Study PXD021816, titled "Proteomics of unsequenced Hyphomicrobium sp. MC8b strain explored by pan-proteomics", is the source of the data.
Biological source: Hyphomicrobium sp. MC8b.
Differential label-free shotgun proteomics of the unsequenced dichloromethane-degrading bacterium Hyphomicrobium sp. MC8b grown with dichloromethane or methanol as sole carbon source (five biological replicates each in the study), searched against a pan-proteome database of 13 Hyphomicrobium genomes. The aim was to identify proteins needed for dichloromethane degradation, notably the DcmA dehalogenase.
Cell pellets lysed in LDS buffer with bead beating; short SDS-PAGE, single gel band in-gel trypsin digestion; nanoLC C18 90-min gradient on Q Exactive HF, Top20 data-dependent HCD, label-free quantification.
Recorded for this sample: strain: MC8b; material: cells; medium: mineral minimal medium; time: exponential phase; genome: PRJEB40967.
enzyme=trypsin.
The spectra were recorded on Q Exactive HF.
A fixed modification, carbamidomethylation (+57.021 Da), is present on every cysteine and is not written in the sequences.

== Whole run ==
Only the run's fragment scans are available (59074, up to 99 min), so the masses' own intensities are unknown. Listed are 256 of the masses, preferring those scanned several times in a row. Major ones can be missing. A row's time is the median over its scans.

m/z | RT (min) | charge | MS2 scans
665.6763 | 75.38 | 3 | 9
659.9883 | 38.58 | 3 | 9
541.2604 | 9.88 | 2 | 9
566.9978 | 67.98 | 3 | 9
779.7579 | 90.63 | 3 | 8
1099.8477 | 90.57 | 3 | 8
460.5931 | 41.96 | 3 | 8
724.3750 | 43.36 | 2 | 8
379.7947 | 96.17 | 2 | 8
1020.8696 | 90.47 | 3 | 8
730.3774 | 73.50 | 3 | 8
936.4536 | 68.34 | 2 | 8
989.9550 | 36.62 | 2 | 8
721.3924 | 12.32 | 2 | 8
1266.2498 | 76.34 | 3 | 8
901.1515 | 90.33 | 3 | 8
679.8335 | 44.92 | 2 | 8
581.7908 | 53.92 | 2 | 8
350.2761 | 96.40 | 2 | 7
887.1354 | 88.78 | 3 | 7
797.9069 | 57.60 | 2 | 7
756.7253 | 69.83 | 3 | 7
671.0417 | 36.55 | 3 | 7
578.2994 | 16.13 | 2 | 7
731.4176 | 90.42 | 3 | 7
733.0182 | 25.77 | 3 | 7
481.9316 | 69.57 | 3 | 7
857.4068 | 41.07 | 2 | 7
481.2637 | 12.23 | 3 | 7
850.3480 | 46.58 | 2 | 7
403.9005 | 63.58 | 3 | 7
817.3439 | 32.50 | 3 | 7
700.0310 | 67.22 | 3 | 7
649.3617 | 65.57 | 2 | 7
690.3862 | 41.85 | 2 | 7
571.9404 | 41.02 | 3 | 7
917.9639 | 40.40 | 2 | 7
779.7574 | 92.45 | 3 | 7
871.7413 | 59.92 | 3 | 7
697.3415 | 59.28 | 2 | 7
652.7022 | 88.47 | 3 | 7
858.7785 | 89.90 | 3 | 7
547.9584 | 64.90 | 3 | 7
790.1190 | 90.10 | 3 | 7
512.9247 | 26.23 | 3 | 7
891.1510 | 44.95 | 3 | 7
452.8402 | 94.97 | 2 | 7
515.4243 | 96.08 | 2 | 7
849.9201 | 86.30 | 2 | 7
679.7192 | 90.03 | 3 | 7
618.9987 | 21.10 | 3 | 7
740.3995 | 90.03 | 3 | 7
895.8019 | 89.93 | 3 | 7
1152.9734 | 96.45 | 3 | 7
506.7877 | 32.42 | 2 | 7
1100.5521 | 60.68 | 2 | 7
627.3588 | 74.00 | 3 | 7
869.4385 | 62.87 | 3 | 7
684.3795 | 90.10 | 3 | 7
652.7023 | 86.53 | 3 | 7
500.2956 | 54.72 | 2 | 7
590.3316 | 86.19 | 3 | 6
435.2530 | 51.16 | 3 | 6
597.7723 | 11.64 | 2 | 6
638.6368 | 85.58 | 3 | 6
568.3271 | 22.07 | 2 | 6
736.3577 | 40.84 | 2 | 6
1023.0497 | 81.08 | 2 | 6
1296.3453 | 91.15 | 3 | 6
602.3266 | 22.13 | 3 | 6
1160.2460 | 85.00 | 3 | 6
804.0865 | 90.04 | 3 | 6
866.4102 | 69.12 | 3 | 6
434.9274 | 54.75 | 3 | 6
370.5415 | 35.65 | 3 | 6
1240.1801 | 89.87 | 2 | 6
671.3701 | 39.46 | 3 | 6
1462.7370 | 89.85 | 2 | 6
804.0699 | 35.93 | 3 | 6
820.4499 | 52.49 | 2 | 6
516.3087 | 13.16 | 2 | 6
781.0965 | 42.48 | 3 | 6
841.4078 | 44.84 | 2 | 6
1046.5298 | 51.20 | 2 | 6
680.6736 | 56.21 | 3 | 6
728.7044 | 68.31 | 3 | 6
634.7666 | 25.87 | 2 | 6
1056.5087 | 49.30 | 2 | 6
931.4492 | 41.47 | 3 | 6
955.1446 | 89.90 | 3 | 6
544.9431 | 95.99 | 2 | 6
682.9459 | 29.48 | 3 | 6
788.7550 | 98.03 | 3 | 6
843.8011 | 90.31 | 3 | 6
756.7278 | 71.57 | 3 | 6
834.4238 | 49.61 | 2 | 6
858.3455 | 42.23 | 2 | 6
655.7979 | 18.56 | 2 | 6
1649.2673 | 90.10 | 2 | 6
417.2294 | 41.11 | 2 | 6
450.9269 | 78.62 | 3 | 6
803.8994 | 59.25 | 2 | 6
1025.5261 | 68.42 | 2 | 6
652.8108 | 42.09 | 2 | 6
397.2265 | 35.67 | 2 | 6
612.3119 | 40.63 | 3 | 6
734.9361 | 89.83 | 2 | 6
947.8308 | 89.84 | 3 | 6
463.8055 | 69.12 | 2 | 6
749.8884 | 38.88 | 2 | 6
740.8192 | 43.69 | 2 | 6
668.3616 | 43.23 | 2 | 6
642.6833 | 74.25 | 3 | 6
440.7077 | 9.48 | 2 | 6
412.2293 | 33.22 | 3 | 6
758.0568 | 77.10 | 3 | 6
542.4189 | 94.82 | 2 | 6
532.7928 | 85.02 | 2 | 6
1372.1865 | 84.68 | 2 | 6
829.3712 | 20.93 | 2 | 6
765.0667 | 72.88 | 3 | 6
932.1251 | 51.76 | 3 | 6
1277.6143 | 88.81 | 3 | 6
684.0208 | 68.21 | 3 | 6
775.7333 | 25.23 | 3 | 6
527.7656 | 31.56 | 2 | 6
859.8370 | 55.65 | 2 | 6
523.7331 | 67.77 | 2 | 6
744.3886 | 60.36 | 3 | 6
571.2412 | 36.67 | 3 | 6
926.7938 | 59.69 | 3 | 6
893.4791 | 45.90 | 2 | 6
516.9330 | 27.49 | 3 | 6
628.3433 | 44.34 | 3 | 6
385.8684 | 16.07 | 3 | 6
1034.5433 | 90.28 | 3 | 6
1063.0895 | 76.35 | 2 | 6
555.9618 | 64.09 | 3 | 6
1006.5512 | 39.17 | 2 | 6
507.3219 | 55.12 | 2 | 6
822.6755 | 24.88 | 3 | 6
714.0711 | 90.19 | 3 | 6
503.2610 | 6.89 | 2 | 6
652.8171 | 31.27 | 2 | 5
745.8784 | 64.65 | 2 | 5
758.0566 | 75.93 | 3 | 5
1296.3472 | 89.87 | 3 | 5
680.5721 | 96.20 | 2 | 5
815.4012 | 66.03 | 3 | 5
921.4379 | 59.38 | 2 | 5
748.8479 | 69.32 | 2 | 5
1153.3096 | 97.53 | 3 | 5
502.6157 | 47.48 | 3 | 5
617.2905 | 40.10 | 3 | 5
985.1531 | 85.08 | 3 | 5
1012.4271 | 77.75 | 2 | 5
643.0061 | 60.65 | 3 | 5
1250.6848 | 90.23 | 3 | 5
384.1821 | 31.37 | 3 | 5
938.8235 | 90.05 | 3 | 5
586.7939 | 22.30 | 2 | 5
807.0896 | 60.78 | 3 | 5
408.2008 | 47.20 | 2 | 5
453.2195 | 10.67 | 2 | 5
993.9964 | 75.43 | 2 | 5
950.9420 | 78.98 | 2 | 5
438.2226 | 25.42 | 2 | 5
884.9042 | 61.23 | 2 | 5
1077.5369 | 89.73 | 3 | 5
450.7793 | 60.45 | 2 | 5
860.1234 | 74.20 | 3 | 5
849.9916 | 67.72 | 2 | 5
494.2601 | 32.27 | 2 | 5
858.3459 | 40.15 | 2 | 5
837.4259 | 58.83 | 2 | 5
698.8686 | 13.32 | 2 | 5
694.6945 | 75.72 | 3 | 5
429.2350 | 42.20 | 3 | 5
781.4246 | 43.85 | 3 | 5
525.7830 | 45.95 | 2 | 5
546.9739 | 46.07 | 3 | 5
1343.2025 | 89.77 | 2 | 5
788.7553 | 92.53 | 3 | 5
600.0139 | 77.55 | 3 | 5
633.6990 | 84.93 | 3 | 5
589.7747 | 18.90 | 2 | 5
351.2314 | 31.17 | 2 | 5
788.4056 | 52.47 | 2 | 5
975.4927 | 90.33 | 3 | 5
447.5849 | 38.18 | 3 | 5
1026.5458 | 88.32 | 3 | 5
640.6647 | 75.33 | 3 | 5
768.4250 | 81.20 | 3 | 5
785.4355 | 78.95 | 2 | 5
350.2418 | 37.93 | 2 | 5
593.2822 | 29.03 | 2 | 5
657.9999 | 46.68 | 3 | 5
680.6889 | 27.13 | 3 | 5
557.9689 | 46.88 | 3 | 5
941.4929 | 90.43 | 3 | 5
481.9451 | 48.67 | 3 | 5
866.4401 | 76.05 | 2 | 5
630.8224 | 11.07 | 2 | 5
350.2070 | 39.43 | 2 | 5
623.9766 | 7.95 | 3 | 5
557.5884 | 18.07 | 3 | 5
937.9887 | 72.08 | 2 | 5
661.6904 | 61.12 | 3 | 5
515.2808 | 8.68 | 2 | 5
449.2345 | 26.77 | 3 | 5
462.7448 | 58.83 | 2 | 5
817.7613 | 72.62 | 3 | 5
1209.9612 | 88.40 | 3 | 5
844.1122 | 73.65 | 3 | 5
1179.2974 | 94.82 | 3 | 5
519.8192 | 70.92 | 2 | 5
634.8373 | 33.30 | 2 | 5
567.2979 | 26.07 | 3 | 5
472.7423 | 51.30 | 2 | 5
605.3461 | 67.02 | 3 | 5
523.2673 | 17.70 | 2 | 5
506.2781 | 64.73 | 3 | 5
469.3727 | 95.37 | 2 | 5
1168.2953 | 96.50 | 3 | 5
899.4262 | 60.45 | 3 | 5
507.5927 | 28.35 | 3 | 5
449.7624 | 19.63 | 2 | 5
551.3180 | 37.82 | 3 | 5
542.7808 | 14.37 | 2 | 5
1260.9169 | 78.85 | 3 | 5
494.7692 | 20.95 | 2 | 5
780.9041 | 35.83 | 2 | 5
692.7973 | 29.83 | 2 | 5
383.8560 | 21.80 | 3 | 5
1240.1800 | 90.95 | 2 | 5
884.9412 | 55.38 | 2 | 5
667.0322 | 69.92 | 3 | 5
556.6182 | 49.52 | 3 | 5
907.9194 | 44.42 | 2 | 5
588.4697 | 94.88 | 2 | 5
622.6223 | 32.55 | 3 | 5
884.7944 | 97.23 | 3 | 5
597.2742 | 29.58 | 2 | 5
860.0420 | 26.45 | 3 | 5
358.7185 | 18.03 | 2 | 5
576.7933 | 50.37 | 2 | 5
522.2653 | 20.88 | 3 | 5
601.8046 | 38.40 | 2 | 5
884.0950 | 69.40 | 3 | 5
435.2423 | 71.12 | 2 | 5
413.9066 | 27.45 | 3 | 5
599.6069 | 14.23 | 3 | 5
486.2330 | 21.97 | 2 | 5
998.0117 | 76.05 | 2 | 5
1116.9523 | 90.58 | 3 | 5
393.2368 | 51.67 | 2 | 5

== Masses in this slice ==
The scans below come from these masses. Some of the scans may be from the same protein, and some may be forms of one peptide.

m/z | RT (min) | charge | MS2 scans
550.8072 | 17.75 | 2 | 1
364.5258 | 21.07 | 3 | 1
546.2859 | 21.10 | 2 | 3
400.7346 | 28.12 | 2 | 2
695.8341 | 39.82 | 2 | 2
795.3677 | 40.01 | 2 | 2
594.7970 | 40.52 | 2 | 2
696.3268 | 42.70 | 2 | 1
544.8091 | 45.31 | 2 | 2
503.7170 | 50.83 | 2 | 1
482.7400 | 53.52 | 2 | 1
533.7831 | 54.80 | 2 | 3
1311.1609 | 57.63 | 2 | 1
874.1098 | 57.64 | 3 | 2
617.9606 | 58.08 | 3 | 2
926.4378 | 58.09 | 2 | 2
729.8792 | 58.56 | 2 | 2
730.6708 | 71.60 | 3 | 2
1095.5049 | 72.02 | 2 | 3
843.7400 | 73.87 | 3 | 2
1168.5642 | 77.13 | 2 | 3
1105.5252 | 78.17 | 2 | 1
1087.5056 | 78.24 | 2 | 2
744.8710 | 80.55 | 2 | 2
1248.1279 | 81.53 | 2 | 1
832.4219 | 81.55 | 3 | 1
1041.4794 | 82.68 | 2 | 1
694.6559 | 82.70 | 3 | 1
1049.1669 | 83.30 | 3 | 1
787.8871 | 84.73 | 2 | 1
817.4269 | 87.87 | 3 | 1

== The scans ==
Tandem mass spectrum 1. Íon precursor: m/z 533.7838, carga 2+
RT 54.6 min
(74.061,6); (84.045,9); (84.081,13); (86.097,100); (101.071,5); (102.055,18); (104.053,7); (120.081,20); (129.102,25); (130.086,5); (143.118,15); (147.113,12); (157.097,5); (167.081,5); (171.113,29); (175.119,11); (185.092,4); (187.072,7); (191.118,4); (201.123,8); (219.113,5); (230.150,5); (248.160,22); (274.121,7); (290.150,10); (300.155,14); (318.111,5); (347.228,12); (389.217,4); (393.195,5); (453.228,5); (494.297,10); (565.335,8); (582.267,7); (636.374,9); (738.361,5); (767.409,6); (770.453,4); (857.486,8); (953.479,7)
Assignments: 147.113 [y1]; 248.160 [y2]; 347.228 [y3]; 494.297 [y4]; 565.335 [y5]; 636.374 [y6]; 767.409 [y7]; 953.479 [y9]; 171.113 [b2]; 300.155 [b3]; 129.102 [y1-H2O]; 130.086 [y1-NH3]; 230.150 [y2-H2O]; 143.118 [a2]; 187.072 [int(GE)]; 191.118 [int(AF-CO)]; 201.123 [int(VT)]; 219.113 [int(AF)]; 274.121 [int(MAA)]; 290.150 [int(AAF)]; 318.111 [int(GEM)]; 389.217 [int(AAFV)]; 74.061 [imm T]; 84.045 [imm E-H2O]; 84.081 [imm K-NH3]; 86.097 [imm L/I]; 102.055 [imm E]; 104.053 [imm M]; 120.081 [imm F]
Possible sequences: {"LGEMAAFVTK": "99%"}

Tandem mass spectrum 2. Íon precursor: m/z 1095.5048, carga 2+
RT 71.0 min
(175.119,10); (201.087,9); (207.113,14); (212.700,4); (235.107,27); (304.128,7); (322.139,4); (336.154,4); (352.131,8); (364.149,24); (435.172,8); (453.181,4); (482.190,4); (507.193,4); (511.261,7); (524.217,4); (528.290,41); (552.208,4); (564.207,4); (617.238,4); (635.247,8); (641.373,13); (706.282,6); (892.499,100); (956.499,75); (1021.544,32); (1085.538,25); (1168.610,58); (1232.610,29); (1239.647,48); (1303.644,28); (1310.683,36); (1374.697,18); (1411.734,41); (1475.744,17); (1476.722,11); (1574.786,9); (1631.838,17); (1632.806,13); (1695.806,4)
Assignments: 175.119 [y1]; 528.290 [y5]; 641.373 [y6]; 956.499 [y9]; 1085.538 [y10]; 1232.610 [y11]; 1303.644 [y12]; 1374.697 [y13]; 1475.744 [y14]; 1695.806 [y16]; 235.107 [b2]; 364.149 [b3]; 552.208 [b5]; 511.261 [y5-NH3]; 892.499 [y9-CH4SO]; 1021.544 [y10-CH4SO]; 1168.610 [y11-CH4SO]; 1239.647 [y12-CH4SO]; 1310.683 [y13-CH4SO]; 1411.734 [y14-CH4SO]; 1574.786 [y15-CH4SO]; 207.113 [a2]; 336.154 [a3]; 524.217 [a5]; 201.087 [int(AE)]; 304.128 [int(GYT-H2O)]; 322.139 [int(GYT)]; 352.131 [int(MGY)]; 453.181 [int(MGYT)]
Possible sequences: {"YAEMGYTAAFEPAM(+15.99)LPANAR": "99%"}

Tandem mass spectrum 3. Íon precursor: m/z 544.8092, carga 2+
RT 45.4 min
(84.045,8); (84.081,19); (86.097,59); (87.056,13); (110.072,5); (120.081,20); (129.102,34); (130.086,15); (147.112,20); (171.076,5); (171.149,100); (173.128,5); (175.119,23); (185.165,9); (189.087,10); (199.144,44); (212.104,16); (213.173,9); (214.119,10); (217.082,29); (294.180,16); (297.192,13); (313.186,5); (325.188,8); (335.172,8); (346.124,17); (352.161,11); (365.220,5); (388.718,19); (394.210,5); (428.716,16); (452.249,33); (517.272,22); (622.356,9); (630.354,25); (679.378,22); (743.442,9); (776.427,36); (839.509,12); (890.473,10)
Assignments: 147.112 [y1]; 294.180 [y2]; 365.220 [y3]; 452.249 [y4]; 622.356 [y6]; 679.378 [y7]; 776.427 [y8]; 388.718 [y8(2+)]; 890.473 [y9]; 199.144 [b2]; 313.186 [b3]; 129.102 [y1-H2O]; 130.086 [y1-NH3]; 171.149 [a2]; 212.104 [int(NP)]; 214.119 [int(VN)]; 325.188 [int(PGGI)]; 84.081 [imm K-NH3]; 86.097 [imm L/I]; 87.056 [imm N]; 120.081 [imm F]
Possible sequences: {"VVNPGGISAFK": "99%"}

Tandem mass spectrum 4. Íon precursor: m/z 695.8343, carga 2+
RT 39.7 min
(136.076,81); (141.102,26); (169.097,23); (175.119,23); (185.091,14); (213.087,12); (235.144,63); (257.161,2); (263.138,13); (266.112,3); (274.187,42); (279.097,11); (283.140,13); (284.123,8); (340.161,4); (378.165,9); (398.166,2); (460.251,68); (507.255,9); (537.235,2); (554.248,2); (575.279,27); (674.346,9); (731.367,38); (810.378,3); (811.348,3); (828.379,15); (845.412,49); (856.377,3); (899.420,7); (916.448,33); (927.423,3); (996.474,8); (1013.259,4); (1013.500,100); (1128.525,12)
Assignments: 175.119 [y1]; 274.187 [y2]; 460.251 [y4]; 575.279 [y5]; 674.346 [y6]; 731.367 [y7]; 845.412 [y8]; 916.448 [y9]; 1013.500 [y10]; 507.255 [y10(2+)]; 1128.525 [y11]; 263.138 [b2]; 378.165 [b3]; 257.161 [y2-NH3]; 828.379 [y8-NH3]; 899.420 [y9-NH3]; 996.474 [y10-NH3]; 235.144 [a2]; 141.102 [int(PA-CO)]; 169.097 [int(PA)]; 185.091 [int(DP-CO)]; 213.087 [int(DP)]; 279.097 [int(YD)]; 283.140 [int(PAN)]; 284.123 [int(DPA)]; 340.161 [int(PANG)]; 398.166 [int(DPAN)]; 136.076 [imm Y]
Possible sequences: {"VYDPANGVDGEVR": "99%"}

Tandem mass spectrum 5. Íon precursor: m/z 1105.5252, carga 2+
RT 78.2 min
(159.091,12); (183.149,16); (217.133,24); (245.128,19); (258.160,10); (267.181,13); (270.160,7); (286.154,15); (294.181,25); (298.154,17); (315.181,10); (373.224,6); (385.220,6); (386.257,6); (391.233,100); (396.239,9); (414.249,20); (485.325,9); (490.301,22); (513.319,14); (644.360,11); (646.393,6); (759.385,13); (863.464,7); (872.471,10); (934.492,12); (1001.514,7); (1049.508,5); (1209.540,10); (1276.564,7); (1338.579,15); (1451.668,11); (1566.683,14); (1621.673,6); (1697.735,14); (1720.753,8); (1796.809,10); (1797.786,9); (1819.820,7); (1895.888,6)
Assignments: 294.181 [y2]; 391.233 [y3]; 490.301 [y4]; 646.393 [y6]; 934.492 [y9]; 1049.508 [y10]; 1209.540 [y11]; 1338.579 [y12]; 1451.668 [y13]; 1566.683 [y14]; 1697.735 [y15]; 1796.809 [y16]; 1895.888 [y17]; 315.181 [b2]; 414.249 [b3]; 513.319 [b4]; 644.360 [b5]; 759.385 [b6]; 872.471 [b7]; 1001.514 [b8]; 1276.564 [b10]; 1621.673 [b14]; 1720.753 [b15]; 1819.820 [b16]; 373.224 [y3-H2O]; 298.154 [b2-NH3]; 396.239 [b3-H2O]; 386.257 [a3]; 485.325 [a4]; 217.133 [int(PF-CO)]; 245.128 [int(PF)]; 258.160 [int(WV-CO)]; 286.154 [int(WV)]; 385.220 [int(WVV)]; 159.091 [imm W]
Possible sequences: {"KWVVMDIECDAGCGVVPFK": "99%"}

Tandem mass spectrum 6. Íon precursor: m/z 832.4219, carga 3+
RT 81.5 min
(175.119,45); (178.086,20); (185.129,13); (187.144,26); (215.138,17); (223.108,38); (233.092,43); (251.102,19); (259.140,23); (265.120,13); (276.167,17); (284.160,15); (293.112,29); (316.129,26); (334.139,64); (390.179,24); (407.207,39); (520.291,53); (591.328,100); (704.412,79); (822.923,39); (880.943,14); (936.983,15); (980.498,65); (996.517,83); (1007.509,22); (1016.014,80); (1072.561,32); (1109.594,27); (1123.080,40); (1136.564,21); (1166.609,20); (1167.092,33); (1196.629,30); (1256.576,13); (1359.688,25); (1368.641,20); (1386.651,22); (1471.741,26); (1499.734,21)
Assignments: 175.119 [y1]; 276.167 [y2]; 407.207 [y3]; 520.291 [y4]; 591.328 [y5]; 704.412 [y6]; 996.517 [y8]; 1109.594 [y9]; 1196.629 [y10]; 1359.688 [y11]; 822.923 [y13(2+)]; 936.983 [y15(2+)]; 980.498 [y16(2+)]; 1016.014 [y17(2+)]; 1072.561 [y18(2+)]; 1123.080 [y19(2+)]; 251.102 [b2]; 1007.509 [b9]; 1136.564 [b10]; 1386.651 [b12]; 1499.734 [b13]; 259.140 [y2-NH3]; 390.179 [y3-NH3]; 233.092 [b2-H2O]; 334.139 [b3-H2O]; 1368.641 [b12-H2O]; 223.108 [a2]; 1471.741 [a13]; 185.129 [int(LA)]; 187.144 [int(TL-CO)]; 215.138 [int(TL)]; 265.120 [int(EY-CO)]; 293.112 [int(EY)]
Possible sequences: {"YSTLASLDREYSLYEIAIMTR": "99%"}

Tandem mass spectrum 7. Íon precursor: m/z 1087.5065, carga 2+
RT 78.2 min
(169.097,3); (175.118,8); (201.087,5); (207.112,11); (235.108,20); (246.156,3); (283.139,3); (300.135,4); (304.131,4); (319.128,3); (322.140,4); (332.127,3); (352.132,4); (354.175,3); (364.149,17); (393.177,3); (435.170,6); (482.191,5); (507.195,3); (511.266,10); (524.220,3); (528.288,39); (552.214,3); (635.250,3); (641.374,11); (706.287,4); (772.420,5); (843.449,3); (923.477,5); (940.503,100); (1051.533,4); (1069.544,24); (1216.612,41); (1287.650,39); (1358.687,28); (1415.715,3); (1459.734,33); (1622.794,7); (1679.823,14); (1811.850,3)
Compared with scan 2, this peptide measures about 16.00 Da lighter. Shared peaks include scan 2's b2, b3, b5, y1, y5 and y6. Moved by the same mass: that scan's y9 to 940.503, y10 to 1069.544, y11 to 1216.612, y12 to 1287.650, y13 to 1358.687.
Assignments: 175.118 [y1]; 246.156 [y2]; 528.288 [y5]; 641.374 [y6]; 772.420 [y7]; 843.449 [y8]; 940.503 [y9]; 1069.544 [y10]; 1216.612 [y11]; 1287.650 [y12]; 1358.687 [y13]; 1459.734 [y14]; 1622.794 [y15]; 1679.823 [y16]; 235.108 [b2]; 364.149 [b3]; 552.214 [b5]; 511.266 [y5-NH3]; 923.477 [y9-NH3]; 1051.533 [y10-H2O]; 207.112 [a2]; 524.220 [a5]; 169.097 [int(PA)]; 201.087 [int(AE)]; 283.139 [int(PAN)]; 300.135 [int(PAM)]; 304.131 [int(GYT-H2O)]; 322.140 [int(GYT)]; 332.127 [int(AEM)]; 352.132 [int(MGY)]; 354.175 [int(PANA)]; 393.177 [int(GYTA)]
Possible sequences: {"YAEMGYTAAFEPAMLPANAR": "99%"}

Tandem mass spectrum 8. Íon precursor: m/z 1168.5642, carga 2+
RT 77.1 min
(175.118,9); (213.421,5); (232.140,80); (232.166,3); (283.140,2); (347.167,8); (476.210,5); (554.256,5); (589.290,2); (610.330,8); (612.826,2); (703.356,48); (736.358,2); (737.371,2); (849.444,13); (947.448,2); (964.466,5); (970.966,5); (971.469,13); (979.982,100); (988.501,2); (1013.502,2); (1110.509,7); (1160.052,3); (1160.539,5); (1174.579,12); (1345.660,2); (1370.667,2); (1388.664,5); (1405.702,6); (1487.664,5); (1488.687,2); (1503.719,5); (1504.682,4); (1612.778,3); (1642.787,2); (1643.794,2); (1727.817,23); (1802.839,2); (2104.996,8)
Compared with scan 4, the neutral mass is about 945.46 Da heavier. The peaks in common include that scan's y1. Moved by the same mass, divided by the ion's charge: scan 4's y4 to 1405.702 (y12 here), y10(2+) to 979.982 (y18(2+) here).
Assignments: 175.118 [y1]; 232.140 [y2]; 347.167 [y3]; 476.210 [y4]; 589.290 [y5]; 736.358 [y6]; 849.444 [y7]; 964.466 [y8]; 610.330 [y10(2+)]; 1405.702 [y12]; 703.356 [y12(2+)]; 979.982 [y18(2+)]; 1487.664 [b14]; 2104.996 [b19]; 947.448 [y8-NH3]; 1388.664 [y12-NH3]; 1503.719 [y13-NH3]; 970.966 [y18-H2O(2+)]; 971.469 [y18-NH3(2+)]; 1110.509 [y20-NH3(2+)]; 1160.052 [p-NH3(2+)]; 283.140 [int(PAN)]; 554.256 [int(PANGVD)]
Possible sequences: {"VYDPANGVDGEVRDIFIEN(+0.98)GR": "99%"}

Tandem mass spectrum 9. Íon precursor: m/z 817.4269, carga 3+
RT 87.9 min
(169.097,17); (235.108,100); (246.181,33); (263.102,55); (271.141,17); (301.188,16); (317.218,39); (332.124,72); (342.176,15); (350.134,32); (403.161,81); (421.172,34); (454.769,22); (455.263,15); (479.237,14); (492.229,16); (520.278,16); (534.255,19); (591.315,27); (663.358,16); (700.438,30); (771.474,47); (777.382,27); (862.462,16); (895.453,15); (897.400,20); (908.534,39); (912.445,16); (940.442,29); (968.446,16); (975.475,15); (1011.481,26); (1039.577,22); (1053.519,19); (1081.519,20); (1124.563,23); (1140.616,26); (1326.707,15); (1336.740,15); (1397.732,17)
Assignments: 246.181 [y2]; 317.218 [y3]; 700.438 [y7]; 771.474 [y8]; 908.534 [y9]; 454.769 [y9(2+)]; 1039.577 [y10]; 1140.616 [y11]; 263.102 [b2]; 975.475 [b17(2+)]; 235.108 [a2]; 271.141 [int(AAQ)]; 342.176 [int(AAQA)]; 520.278 [int(IKDY)]
Possible sequences: {"DFAAIKDYIAW(+15.99)TMHAAQAIAVK": "90%"}

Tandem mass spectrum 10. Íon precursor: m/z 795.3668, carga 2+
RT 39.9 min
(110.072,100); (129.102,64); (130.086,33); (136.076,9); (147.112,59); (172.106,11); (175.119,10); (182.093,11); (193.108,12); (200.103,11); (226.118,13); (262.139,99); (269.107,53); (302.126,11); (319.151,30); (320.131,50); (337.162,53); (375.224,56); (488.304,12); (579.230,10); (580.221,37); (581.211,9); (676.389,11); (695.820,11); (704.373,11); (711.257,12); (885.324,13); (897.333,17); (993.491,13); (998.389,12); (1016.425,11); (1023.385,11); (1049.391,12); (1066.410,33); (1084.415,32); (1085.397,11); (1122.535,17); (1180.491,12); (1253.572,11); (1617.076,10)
Assignments: nothing assigned
Possible sequences: none found

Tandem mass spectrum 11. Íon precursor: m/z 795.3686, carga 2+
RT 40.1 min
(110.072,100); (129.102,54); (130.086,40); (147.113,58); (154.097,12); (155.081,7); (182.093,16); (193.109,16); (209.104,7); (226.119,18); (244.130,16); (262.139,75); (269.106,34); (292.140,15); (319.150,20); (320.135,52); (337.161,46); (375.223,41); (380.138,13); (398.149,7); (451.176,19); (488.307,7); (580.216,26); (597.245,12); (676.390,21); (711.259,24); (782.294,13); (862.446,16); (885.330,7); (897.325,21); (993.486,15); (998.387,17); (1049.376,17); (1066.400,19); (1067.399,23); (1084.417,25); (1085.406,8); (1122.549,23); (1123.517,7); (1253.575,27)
Assignments: nothing assigned
Possible sequences: not identified

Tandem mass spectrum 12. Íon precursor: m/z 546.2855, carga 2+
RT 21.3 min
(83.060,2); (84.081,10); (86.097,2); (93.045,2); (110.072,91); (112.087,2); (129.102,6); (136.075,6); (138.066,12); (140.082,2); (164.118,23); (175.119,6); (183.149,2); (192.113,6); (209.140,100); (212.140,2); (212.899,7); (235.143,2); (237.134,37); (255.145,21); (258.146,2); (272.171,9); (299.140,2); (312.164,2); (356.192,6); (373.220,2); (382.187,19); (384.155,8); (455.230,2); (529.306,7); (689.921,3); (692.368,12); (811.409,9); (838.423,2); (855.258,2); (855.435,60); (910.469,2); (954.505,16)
Assignments: 175.119 [y1]; 272.171 [y2]; 373.220 [y3]; 529.306 [y5]; 692.368 [y6]; 855.435 [y7]; 954.505 [y8]; 237.134 [b2]; 255.145 [y2-NH3]; 356.192 [y3-NH3]; 382.187 [b3-H2O]; 209.140 [a2]; 258.146 [int(GVT)]; 384.155 [int(YYG)]; 110.072 [imm H]; 112.087 [imm R-NH3]; 136.075 [imm Y]
Possible sequences: {"HVYYGVTPR": "99%"}

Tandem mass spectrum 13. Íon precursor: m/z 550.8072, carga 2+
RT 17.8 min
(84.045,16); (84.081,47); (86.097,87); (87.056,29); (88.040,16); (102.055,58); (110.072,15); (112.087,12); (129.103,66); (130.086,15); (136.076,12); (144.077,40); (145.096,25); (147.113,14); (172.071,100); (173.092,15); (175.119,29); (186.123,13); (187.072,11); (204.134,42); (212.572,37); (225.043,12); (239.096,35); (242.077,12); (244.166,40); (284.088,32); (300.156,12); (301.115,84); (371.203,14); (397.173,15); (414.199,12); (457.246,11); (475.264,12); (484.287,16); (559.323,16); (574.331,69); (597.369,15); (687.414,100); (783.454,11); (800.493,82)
Assignments: 147.113 [y1]; 204.134 [y2]; 475.264 [y4]; 574.331 [y5]; 687.414 [y6]; 800.493 [y7]; 172.071 [b2]; 301.115 [b3]; 414.199 [b4]; 129.103 [y1-H2O]; 130.086 [y1-NH3]; 186.123 [y2-H2O]; 284.088 [b3-NH3]; 397.173 [b4-NH3]; 87.056 [a1]; 144.077 [a2]; 187.072 [int(GE)]; 300.156 [int(GEL)]; 371.203 [int(VRN(+0.98))]; 484.287 [int(IVRN(+0.98))]; 84.045 [imm E-H2O]; 84.081 [imm K-NH3]; 86.097 [imm L/I]; 102.055 [imm E]; 112.087 [imm R-NH3]
Possible sequences: {"NGELIVRN(+0.98)GK": "99%"}

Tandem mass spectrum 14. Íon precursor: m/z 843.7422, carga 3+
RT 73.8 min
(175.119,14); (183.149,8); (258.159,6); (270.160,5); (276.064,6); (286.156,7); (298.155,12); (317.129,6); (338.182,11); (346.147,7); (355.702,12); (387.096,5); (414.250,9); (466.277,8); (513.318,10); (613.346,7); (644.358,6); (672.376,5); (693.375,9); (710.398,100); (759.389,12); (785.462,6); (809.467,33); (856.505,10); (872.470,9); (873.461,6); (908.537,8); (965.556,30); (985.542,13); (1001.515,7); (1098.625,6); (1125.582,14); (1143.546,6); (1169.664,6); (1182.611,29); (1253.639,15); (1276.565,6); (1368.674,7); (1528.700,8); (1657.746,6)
Against scan 5, the neutral mass is about 319.17 Da heavier. The peaks in common include scan 5's b3, b4, b5, b6, b7, b8 and b10. Moved by the same mass: scan 5's y2 to 613.346 (y4 here), y3 to 710.398 (y5 here), y4 to 809.467 (y6 here), y6 to 965.556 (y8 here), y9 to 1253.639 (y11 here).
Assignments: 175.119 [y1]; 338.182 [y2]; 466.277 [y3]; 613.346 [y4]; 710.398 [y5]; 355.702 [y5(2+)]; 809.467 [y6]; 908.537 [y7]; 965.556 [y8]; 1125.582 [y9]; 1182.611 [y10]; 1253.639 [y11]; 1368.674 [y12]; 1528.700 [y13]; 1657.746 [y14]; 414.250 [b3]; 513.318 [b4]; 644.358 [b5]; 759.389 [b6]; 872.470 [b7]; 1001.515 [b8]; 1276.565 [b10]; 693.375 [y5-NH3]; 298.155 [b2-NH3]; 258.159 [int(WV-CO)]; 276.064 [int(CD)]; 286.156 [int(WV)]; 317.129 [int(CGV)]
Possible sequences: {"KWVVMDIECDAGCGVVPFKYR": "99%"}

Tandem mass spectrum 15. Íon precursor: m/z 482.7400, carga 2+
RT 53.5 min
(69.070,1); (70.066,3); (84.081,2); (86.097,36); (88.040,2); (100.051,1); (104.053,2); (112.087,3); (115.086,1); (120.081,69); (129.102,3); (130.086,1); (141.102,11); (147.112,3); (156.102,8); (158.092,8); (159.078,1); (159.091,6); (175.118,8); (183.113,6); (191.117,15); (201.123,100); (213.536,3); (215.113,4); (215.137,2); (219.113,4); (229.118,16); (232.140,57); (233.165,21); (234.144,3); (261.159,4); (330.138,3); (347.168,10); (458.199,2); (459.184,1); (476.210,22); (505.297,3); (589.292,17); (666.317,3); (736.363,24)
Against scan 8, the neutral mass is about 1371.65 Da lighter. Recurring here: scan 8's y1, y2, y3, y4, y5 and y6.
Assignments: 175.118 [y1]; 232.140 [y2]; 347.168 [y3]; 476.210 [y4]; 589.292 [y5]; 736.363 [y6]; 229.118 [b2]; 158.092 [y1-NH3]; 215.113 [y2-NH3]; 330.138 [y3-NH3]; 458.199 [y4-H2O]; 459.184 [y4-NH3]; 88.040 [a1]; 201.123 [a2]; 233.165 [int(IF-CO)]; 261.159 [int(IF)]; 86.097 [imm L/I]; 112.087 [imm R-NH3]; 120.081 [imm F]
Possible sequences: {"DIFIEN(+0.98)GR": "99%"}

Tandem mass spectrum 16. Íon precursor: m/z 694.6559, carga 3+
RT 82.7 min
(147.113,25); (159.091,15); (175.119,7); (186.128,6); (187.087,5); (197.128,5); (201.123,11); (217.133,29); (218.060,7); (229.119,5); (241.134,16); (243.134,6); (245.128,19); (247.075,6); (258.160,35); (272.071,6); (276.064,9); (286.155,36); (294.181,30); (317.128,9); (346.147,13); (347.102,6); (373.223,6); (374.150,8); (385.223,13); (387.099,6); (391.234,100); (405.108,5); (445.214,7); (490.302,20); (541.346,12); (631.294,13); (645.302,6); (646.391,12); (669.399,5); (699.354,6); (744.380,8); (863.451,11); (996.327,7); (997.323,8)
Against scan 5, this peptide measures about 128.09 Da lighter. Recurring here: scan 5's y2, y3, y4 and y6. Moved by the same mass: scan 5's b3 to 286.155 (b2 here), b4 to 385.223 (b3 here), b6 to 631.294 (b5 here), b7 to 744.380 (b6 here).
Assignments: 147.113 [y1]; 294.181 [y2]; 391.234 [y3]; 490.302 [y4]; 646.391 [y6]; 863.451 [y8]; 286.155 [b2]; 385.223 [b3]; 631.294 [b5]; 744.380 [b6]; 373.223 [y3-H2O]; 258.160 [a2]; 197.128 [int(VP)]; 201.123 [int(DI-CO)]; 217.133 [int(PF-CO)]; 218.060 [int(GC)]; 229.119 [int(DI)]; 243.134 [int(IE)]; 245.128 [int(PF)]; 247.075 [int(MD)]; 276.064 [int(CD)]; 317.128 [int(CGV)]; 347.102 [int(CDA)]; 374.150 [int(GCGV)]; 387.099 [int(ECD-H2O)]; 405.108 [int(ECD)]; 445.214 [int(VVMD)]; 159.091 [imm W]
Possible sequences: {"WVVMDIECDAGCGVVPFK": "99%"}

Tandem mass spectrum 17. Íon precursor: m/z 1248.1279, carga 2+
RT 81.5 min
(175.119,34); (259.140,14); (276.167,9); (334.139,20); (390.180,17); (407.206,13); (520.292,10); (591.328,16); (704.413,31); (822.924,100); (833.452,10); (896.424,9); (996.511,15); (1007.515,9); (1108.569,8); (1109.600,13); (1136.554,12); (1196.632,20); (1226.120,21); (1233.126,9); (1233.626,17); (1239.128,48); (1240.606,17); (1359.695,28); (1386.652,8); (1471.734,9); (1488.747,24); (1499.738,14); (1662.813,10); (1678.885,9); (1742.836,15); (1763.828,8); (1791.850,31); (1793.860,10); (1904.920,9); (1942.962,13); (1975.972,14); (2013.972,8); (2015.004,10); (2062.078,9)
The same neutral mass as scan 6, in a different charge state and at about the same time. The peaks in common include scan 6's y4, y5, y6, y8, y9, y10, y11 and y13(2+).
Assignments: 175.119 [y1]; 276.167 [y2]; 407.206 [y3]; 520.292 [y4]; 591.328 [y5]; 704.413 [y6]; 833.452 [y7]; 996.511 [y8]; 1109.600 [y9]; 1196.632 [y10]; 1359.695 [y11]; 1488.747 [y12]; 822.924 [y13(2+)]; 1007.515 [b9]; 1136.554 [b10]; 1386.652 [b12]; 1499.738 [b13]; 1662.813 [b14]; 1791.850 [b15]; 896.424 [b15(2+)]; 1904.920 [b16]; 1975.972 [b17]; 259.140 [y2-NH3]; 390.180 [y3-NH3]; 1742.836 [y14-NH3]; 1942.962 [y16-NH3]; 334.139 [b3-H2O]; 1108.569 [a10]; 1471.734 [a13]; 1239.128 [p-H2O(2+)]
Possible sequences: {"YSTLASLDREYSLYEIAIMTR": "99%"}

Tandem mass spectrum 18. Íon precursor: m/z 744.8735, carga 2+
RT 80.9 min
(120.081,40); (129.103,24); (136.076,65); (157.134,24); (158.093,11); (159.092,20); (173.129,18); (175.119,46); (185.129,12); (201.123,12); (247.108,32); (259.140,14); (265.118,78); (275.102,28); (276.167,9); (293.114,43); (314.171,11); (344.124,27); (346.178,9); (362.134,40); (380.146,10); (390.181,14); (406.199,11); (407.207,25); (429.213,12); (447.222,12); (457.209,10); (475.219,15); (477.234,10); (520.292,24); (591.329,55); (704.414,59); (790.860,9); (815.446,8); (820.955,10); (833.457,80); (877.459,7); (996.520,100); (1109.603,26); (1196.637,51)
Against scan 17, the neutral mass is about 1006.51 Da lighter. Recurring here: that scan's y3, y4, y5, y6, y7, y8, y9 and y10. Shifted by that mass: that scan's b12 to 380.146 (b3 here).
Assignments: 175.119 [y1]; 276.167 [y2]; 407.207 [y3]; 520.292 [y4]; 591.329 [y5]; 704.414 [y6]; 833.457 [y7]; 996.520 [y8]; 1109.603 [y9]; 1196.637 [y10]; 293.114 [b2]; 380.146 [b3]; 158.093 [y1-NH3]; 259.140 [y2-NH3]; 390.181 [y3-NH3]; 815.446 [y7-H2O]; 275.102 [b2-H2O]; 362.134 [b3-H2O]; 475.219 [b4-H2O]; 265.118 [a2]; 157.134 [int(IA-CO)]; 173.129 [int(SL-CO)]; 185.129 [int(IA)]; 201.123 [int(SL)]; 314.171 [int(EIA)]; 346.178 [int(IMT)]; 406.199 [int(LYE)]; 477.234 [int(YEIA)]; 136.076 [imm Y]
Possible sequences: {"EYSLYEIAIMTR": "99%"}

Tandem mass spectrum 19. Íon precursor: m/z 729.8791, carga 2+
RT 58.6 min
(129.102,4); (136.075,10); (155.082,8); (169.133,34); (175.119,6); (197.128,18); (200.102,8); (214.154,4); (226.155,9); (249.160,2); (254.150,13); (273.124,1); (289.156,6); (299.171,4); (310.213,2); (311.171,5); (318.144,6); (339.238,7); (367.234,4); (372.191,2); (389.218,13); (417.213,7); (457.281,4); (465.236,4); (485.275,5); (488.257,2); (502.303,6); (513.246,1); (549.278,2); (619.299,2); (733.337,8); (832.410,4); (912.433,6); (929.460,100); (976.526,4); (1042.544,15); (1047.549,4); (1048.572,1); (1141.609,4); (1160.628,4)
Assignments: 175.119 [y1]; 488.257 [y4]; 619.299 [y5]; 733.337 [y6]; 832.410 [y7]; 929.460 [y8]; 465.236 [y8(2+)]; 1141.609 [y10]; 318.144 [b3]; 417.213 [b4]; 1042.544 [b10]; 912.433 [y8-NH3]; 389.218 [a4]; 155.082 [int(GP)]; 169.133 [int(PV-CO)]; 197.128 [int(PV)]; 254.150 [int(GPV)]; 310.213 [int(PVL)]; 311.171 [int(PVN)]; 367.234 [int(GPVL)]; 513.246 [int(PVNMA)]; 136.075 [imm Y]
Possible sequences: {"YGPVLPVNMANQR": "99%"}

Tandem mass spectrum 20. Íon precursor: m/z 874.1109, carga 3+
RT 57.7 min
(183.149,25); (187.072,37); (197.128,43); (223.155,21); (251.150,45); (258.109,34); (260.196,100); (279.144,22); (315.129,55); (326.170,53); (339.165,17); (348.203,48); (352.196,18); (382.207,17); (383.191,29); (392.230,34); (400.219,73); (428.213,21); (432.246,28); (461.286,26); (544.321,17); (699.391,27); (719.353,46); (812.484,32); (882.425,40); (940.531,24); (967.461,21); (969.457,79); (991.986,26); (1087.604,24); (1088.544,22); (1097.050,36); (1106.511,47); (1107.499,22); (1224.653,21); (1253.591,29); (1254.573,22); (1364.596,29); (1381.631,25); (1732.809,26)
Assignments: 260.196 [y2]; 432.246 [y4]; 719.353 [y7]; 882.425 [y8]; 969.457 [y9]; 1106.511 [y10]; 1253.591 [y11]; 1381.631 [y12]; 1732.809 [y15]; 991.986 [y17(2+)]; 1097.050 [y19(2+)]; 258.109 [b3]; 315.129 [b4]; 428.213 [b5]; 1364.596 [y12-NH3]; 1088.544 [y19-NH3(2+)]; 400.219 [a5]; 187.072 [int(EG)]; 223.155 [int(IH-CO)]; 251.150 [int(IH)]; 348.203 [int(PIH)]; 352.196 [int(HLT)]; 461.286 [int(LPIH)]; 699.391 [int(PIHLTH)]
Possible sequences: {"GAEGLPIHLTHIQFHSYGTEGDLK": "99%"}

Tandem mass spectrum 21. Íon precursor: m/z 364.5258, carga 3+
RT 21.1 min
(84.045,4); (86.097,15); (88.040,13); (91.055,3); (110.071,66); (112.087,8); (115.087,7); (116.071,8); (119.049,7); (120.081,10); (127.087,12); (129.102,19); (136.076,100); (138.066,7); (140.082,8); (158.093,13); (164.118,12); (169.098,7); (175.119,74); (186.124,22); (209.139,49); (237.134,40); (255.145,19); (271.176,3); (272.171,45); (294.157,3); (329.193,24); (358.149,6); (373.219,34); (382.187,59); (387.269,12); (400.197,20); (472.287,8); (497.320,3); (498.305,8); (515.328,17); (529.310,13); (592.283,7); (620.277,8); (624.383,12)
The same neutral mass as scan 12, in a different charge state and at about the same time. Shared peaks include scan 12's b2, y1, y2, y3 and y5.
Assignments: 175.119 [y1]; 272.171 [y2]; 373.219 [y3]; 472.287 [y4]; 529.310 [y5]; 237.134 [b2]; 400.197 [b3]; 620.277 [b5]; 158.093 [y1-NH3]; 255.145 [y2-NH3]; 382.187 [b3-H2O]; 209.139 [a2]; 592.283 [a5]; 110.071 [imm H]; 112.087 [imm R-NH3]; 136.076 [imm Y]
Possible sequences: {"HVYYGVTPR": "99%"}

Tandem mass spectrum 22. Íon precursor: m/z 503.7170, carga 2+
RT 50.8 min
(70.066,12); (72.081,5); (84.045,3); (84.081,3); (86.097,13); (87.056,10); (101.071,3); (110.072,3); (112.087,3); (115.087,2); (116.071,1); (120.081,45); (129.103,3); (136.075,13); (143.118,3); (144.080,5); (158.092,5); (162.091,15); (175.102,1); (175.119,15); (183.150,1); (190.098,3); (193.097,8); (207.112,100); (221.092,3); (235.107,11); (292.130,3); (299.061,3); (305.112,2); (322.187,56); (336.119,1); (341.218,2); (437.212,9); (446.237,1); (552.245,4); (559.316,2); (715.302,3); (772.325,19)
Assignments: 175.119 [y1]; 322.187 [y2]; 437.212 [y3]; 552.245 [y4]; 715.302 [y5]; 772.325 [y6]; 235.107 [b2]; 292.130 [b3]; 158.092 [y1-NH3]; 207.112 [a2]; 193.097 [int(GY-CO)]; 221.092 [int(GY)]; 336.119 [int(GYD)]; 112.087 [imm R-NH3]; 120.081 [imm F]; 136.075 [imm Y]
Possible sequences: {"SFGYDDFR": "99%"}

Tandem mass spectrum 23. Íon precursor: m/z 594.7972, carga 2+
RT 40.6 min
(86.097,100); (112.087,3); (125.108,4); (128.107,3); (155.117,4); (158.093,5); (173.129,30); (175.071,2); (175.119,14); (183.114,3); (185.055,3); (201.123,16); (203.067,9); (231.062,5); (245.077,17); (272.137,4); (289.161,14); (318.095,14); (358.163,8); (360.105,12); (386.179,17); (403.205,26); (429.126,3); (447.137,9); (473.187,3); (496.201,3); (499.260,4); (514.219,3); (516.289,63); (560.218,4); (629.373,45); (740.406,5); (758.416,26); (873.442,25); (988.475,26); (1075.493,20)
Assignments: nothing assigned
Possible sequences: unassigned

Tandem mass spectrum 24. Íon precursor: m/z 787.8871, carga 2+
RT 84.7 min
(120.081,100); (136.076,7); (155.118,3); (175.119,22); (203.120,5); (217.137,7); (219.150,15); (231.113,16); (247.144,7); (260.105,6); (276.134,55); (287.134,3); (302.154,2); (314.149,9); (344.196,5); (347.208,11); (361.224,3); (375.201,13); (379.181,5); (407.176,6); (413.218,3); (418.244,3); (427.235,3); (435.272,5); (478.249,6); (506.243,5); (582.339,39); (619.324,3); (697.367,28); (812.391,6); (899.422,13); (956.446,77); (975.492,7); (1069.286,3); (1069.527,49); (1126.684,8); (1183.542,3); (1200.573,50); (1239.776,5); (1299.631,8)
Assignments: 175.119 [y1]; 435.272 [y3]; 582.339 [y4]; 697.367 [y5]; 812.391 [y6]; 899.422 [y7]; 956.446 [y8]; 1069.527 [y9]; 1200.573 [y10]; 1299.631 [y11]; 276.134 [b3]; 375.201 [b4]; 506.243 [b5]; 619.324 [b6]; 418.244 [y3-NH3]; 1183.542 [y10-NH3]; 347.208 [a4]; 478.249 [a5]; 203.120 [int(VM-CO)]; 219.150 [int(FV-CO)]; 231.113 [int(VM)]; 247.144 [int(FV)]; 302.154 [int(MLG)]; 120.081 [imm F]
Possible sequences: {"GAFVMLGSDDFFLR": "99%"}

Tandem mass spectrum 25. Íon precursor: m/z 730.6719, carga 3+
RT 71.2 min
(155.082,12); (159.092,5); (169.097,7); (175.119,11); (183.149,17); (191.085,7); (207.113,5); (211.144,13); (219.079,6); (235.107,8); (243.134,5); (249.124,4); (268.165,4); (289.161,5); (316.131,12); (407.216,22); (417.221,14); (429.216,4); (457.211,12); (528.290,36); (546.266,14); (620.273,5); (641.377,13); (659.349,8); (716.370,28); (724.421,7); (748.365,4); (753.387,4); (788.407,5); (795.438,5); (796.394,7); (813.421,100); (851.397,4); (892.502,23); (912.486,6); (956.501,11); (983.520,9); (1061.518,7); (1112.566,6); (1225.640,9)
The same neutral mass as scan 2, in a different charge state and at about the same time. Shared peaks include scan 2's b2, y1, y5, y6 and y9.
Assignments: 175.119 [y1]; 528.290 [y5]; 641.377 [y6]; 788.407 [y7]; 956.501 [y9]; 235.107 [b2]; 892.502 [y9-CH4SO]; 207.113 [a2]
Possible sequences: {"YAEMGYTAAFEPAM(+15.99)LPANAR": "90%"}

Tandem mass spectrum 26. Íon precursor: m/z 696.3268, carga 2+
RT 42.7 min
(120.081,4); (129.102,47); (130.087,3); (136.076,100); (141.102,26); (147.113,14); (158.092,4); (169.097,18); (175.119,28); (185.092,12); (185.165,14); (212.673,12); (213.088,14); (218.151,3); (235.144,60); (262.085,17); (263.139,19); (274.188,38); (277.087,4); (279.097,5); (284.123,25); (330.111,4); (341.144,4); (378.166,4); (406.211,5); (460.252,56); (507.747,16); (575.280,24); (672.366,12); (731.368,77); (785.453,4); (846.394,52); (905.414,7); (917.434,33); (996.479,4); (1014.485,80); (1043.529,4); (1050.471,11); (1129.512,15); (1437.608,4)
Compared with scan 4, this peptide measures about 0.99 Da heavier. The peaks in common include that scan's b2, b3, y1, y2, y4, y5 and y7. Shifted by that mass, divided by the ion's charge: that scan's y8 to 846.394, y9 to 917.434, y10 to 1014.485, y10(2+) to 507.747, y11 to 1129.512.
Assignments: 175.119 [y1]; 274.188 [y2]; 460.252 [y4]; 575.280 [y5]; 731.368 [y7]; 846.394 [y8]; 917.434 [y9]; 1014.485 [y10]; 507.747 [y10(2+)]; 1129.512 [y11]; 263.139 [b2]; 378.166 [b3]; 158.092 [y1-NH3]; 996.479 [y10-H2O]; 235.144 [a2]; 141.102 [int(PA-CO)]; 169.097 [int(PA)]; 185.092 [int(DP-CO)]; 213.088 [int(DP)]; 279.097 [int(YD)]; 284.123 [int(DPA)]; 341.144 [int(PAN(+0.98)G)]; 136.076 [imm Y]
Possible sequences: {"VYDPAN(+0.98)GVDGEVR": "99%"}

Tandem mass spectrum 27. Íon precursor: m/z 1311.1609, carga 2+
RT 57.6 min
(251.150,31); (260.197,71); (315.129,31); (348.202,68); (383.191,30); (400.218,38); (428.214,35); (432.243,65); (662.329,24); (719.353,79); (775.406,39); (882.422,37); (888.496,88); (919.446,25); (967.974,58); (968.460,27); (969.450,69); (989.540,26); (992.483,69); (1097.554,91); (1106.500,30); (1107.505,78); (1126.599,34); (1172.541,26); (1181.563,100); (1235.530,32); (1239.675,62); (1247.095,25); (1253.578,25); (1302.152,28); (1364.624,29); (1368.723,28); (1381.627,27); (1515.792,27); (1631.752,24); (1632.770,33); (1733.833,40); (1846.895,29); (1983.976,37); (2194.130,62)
Relative to scan 20, the neutral mass is about 1.00 Da heavier. Recurring here: scan 20's b5, y2, y4, y7, y8, y9, y10 and y11. Moved by the same mass, divided by the ion's charge: scan 20's y15 to 1733.833, y17(2+) to 992.483, y19(2+) to 1097.554.
Assignments: 260.197 [y2]; 432.243 [y4]; 662.329 [y6]; 719.353 [y7]; 882.422 [y8]; 969.450 [y9]; 1106.500 [y10]; 1253.578 [y11]; 1632.770 [y14]; 1733.833 [y15]; 1846.895 [y16]; 1983.976 [y17]; 992.483 [y17(2+)]; 2194.130 [y19]; 1097.554 [y19(2+)]; 315.129 [b4]; 428.214 [b5]; 775.406 [b8]; 888.496 [b9]; 989.540 [b10]; 1126.599 [b11]; 1239.675 [b12]; 1368.723 [b13]; 1515.792 [b14]; 1181.563 [b22(2+)]; 1364.624 [y12-H2O]; 1172.541 [b22-H2O(2+)]; 400.218 [a5]; 1302.152 [p-H2O(2+)]; 251.150 [int(IH)]; 348.202 [int(PIH)]
Possible sequences: {"GAEGLPIHLTHIQ(+0.98)FHSYGTEGDLK": "95%"}

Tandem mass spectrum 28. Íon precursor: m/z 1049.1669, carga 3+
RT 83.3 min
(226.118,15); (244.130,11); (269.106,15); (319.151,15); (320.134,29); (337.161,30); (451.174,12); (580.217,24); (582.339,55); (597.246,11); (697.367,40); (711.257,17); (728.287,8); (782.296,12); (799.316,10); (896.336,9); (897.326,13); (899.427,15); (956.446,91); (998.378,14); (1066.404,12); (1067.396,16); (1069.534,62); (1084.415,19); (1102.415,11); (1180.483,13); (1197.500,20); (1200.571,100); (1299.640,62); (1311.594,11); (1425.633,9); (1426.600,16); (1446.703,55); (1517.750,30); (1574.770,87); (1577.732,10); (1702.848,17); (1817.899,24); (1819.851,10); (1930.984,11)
Assignments: nothing assigned
Possible sequences: unidentified

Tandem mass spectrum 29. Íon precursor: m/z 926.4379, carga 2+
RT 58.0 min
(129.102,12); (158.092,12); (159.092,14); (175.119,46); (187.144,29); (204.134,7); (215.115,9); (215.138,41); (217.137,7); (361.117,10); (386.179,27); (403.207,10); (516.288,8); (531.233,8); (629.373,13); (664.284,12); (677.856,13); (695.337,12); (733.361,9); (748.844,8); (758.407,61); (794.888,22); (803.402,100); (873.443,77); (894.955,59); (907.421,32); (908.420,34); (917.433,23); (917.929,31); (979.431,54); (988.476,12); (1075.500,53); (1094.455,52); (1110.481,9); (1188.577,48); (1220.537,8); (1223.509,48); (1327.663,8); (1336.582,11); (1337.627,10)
Assignments: nothing assigned
Possible sequences: unidentified

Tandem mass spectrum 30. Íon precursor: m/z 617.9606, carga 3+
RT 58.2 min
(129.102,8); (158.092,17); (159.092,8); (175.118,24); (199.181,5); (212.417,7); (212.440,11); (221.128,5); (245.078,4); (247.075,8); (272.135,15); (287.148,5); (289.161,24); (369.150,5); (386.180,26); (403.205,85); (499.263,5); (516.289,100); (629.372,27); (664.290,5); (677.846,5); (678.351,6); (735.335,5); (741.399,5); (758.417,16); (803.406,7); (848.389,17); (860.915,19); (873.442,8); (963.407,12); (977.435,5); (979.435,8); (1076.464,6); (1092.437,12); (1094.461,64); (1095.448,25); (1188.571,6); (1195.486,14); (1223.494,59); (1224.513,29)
Assignments: nothing assigned
Possible sequences: unknown

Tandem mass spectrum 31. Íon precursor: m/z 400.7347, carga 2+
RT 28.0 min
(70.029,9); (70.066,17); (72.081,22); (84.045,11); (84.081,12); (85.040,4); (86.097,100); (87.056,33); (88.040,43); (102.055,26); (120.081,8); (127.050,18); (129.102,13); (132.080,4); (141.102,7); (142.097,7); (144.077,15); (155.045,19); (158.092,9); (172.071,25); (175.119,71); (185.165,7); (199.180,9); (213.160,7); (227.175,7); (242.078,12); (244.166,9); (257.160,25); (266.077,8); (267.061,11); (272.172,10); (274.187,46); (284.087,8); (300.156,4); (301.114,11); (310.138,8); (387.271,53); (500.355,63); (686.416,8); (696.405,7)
Relative to scan 13, this peptide measures about 300.14 Da lighter. Shared peaks include scan 13's b2 and b3. Shifted by that mass: that scan's y4 to 175.119 (y1 here), y5 to 274.187 (y2 here), y6 to 387.271 (y3 here), y7 to 500.355 (y4 here).
Assignments: 175.119 [y1]; 274.187 [y2]; 387.271 [y3]; 500.355 [y4]; 686.416 [y6]; 172.071 [b2]; 301.114 [b3]; 158.092 [y1-NH3]; 257.160 [y2-NH3]; 155.045 [b2-NH3]; 284.087 [b3-NH3]; 87.056 [a1]; 144.077 [a2]; 185.165 [int(IV-CO)]; 199.180 [int(LI-CO)]; 213.160 [int(IV)]; 227.175 [int(LI)]; 300.156 [int(GEL)]; 72.081 [imm V]; 84.045 [imm E-H2O]; 86.097 [imm L/I]; 102.055 [imm E]
Possible sequences: {"NGELIVR": "95%"}

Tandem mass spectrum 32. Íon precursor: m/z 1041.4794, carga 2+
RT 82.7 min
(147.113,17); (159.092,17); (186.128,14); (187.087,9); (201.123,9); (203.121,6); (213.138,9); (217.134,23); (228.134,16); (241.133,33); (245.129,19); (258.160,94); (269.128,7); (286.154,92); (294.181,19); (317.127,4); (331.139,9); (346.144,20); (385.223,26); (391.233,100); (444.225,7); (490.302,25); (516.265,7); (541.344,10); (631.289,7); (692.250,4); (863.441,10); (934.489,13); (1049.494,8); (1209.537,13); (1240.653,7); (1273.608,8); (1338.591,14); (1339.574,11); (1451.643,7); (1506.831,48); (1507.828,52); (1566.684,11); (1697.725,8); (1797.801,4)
The same neutral mass as scan 16, at another charge and at about the same time. Shared peaks include that scan's b2, b3, b5, y1, y2, y3, y4 and y8.
Assignments: 147.113 [y1]; 294.181 [y2]; 391.233 [y3]; 490.302 [y4]; 863.441 [y8]; 934.489 [y9]; 1049.494 [y10]; 1209.537 [y11]; 1338.591 [y12]; 1451.643 [y13]; 1566.684 [y14]; 1697.725 [y15]; 286.154 [b2]; 385.223 [b3]; 516.265 [b4]; 631.289 [b5]; 258.160 [a2]; 217.134 [int(PF-CO)]; 245.129 [int(PF)]; 317.127 [int(CGV)]; 346.144 [int(VMD)]; 159.092 [imm W]
Possible sequences: {"WVVMDIECDAGCGVVPFK": "99%"}

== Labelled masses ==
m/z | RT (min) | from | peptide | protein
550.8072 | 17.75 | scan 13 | NGELIVRN(+0.98)GK | Formylmethanofuran dehydrogenase, subunit A (A0A1I7NVB7)
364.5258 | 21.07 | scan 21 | HVYYGVTPR | Formylmethanofuran dehydrogenase, subunit A (A0A1I7NVB7)
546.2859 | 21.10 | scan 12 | HVYYGVTPR | Formylmethanofuran dehydrogenase, subunit A (A0A1I7NVB7)
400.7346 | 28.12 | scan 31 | NGELIVR | Formylmethanofuran dehydrogenase, subunit A (A0A1I7NVB7)
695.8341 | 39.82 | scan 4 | VYDPANGVDGEVR | Formylmethanofuran dehydrogenase, subunit A (A0A1I7NVB7)
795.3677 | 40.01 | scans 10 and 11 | unlabelled | -
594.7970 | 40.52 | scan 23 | unlabelled | -
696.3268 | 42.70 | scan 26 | VYDPAN(+0.98)GVDGEVR | Formylmethanofuran dehydrogenase, subunit A (A0A1I7NVB7)
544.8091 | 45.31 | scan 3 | VVNPGGISAFK | Formylmethanofuran dehydrogenase, subunit A (A0A1I7NVB7)
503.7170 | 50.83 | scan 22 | SFGYDDFR | Carboxynorspermidine/carboxyspermidine decarboxylase (A0A1I7NX00)
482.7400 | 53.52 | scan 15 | DIFIEN(+0.98)GR | Formylmethanofuran dehydrogenase, subunit A (A0A1I7NVB7)
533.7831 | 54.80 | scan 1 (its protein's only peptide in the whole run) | LGEMAAFVTK | Thiol-disulfide isomerase or thioredoxin (A0A1I7MTI4) (rests on one peptide)
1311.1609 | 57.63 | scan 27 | GAEGLPIHLTHIQ(+0.98)FHSYGTEGDLK | Formylmethanofuran dehydrogenase, subunit A (A0A1I7NVB7)
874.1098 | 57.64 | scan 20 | GAEGLPIHLTHIQFHSYGTEGDLK | Formylmethanofuran dehydrogenase, subunit A (A0A1I7NVB7)
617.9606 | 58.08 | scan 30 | unlabelled | -
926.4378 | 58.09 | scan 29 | unlabelled | -
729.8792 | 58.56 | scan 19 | YGPVLPVNMANQR | -
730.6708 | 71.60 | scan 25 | YAEMGYTAAFEPAM(+15.99)LPANAR | Formylmethanofuran dehydrogenase, subunit A (A0A1I7NVB7)
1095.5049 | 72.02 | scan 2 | YAEMGYTAAFEPAM(+15.99)LPANAR | Formylmethanofuran dehydrogenase, subunit A (A0A1I7NVB7)
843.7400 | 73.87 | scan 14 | KWVVMDIECDAGCGVVPFKYR | Formylmethanofuran dehydrogenase, subunit A (A0A1I7NVB7)
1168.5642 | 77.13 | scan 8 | VYDPANGVDGEVRDIFIEN(+0.98)GR | Formylmethanofuran dehydrogenase, subunit A (A0A1I7NVB7)
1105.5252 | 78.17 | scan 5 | KWVVMDIECDAGCGVVPFK | Formylmethanofuran dehydrogenase, subunit A (A0A1I7NVB7)
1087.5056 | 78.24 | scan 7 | YAEMGYTAAFEPAMLPANAR | Formylmethanofuran dehydrogenase, subunit A (A0A1I7NVB7)
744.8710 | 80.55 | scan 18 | EYSLYEIAIMTR | Formylmethanofuran dehydrogenase, subunit A (A0A1I7NVB7)
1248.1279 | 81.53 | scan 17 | YSTLASLDREYSLYEIAIMTR | Formylmethanofuran dehydrogenase, subunit A (A0A1I7NVB7)
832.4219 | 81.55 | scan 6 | YSTLASLDREYSLYEIAIMTR | Formylmethanofuran dehydrogenase, subunit A (A0A1I7NVB7)
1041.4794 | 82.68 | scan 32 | WVVMDIECDAGCGVVPFK | Formylmethanofuran dehydrogenase, subunit A (A0A1I7NVB7)
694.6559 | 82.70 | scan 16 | WVVMDIECDAGCGVVPFK | Formylmethanofuran dehydrogenase, subunit A (A0A1I7NVB7)
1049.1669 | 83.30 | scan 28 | unlabelled | -
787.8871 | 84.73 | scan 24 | GAFVMLGSDDFFLR | Formylmethanofuran dehydrogenase, subunit A (A0A1I7NVB7)
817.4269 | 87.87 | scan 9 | DFAAIKDYIAW(+15.99)TMHAAQAIAVK | Formylmethanofuran dehydrogenase, subunit A (A0A1I7NVB7)

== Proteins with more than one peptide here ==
- Scans 2, 3, 4, 5, 6, 7, 8, 9, 12, 13, 14, 15, 16, 17, 18, 20, 21, 24, 25, 26, 27, 31 and 32: 16 peptides of Formylmethanofuran dehydrogenase, subunit A (SAMN04488557_3754, A0A1I7NVB7, Hyphomicrobium facile). These scans cover residues 10-30, 107-126, 141-154, 161-193, 205-213, 254-277, 328-348, 416-436 and 481-490 of its 554 residues.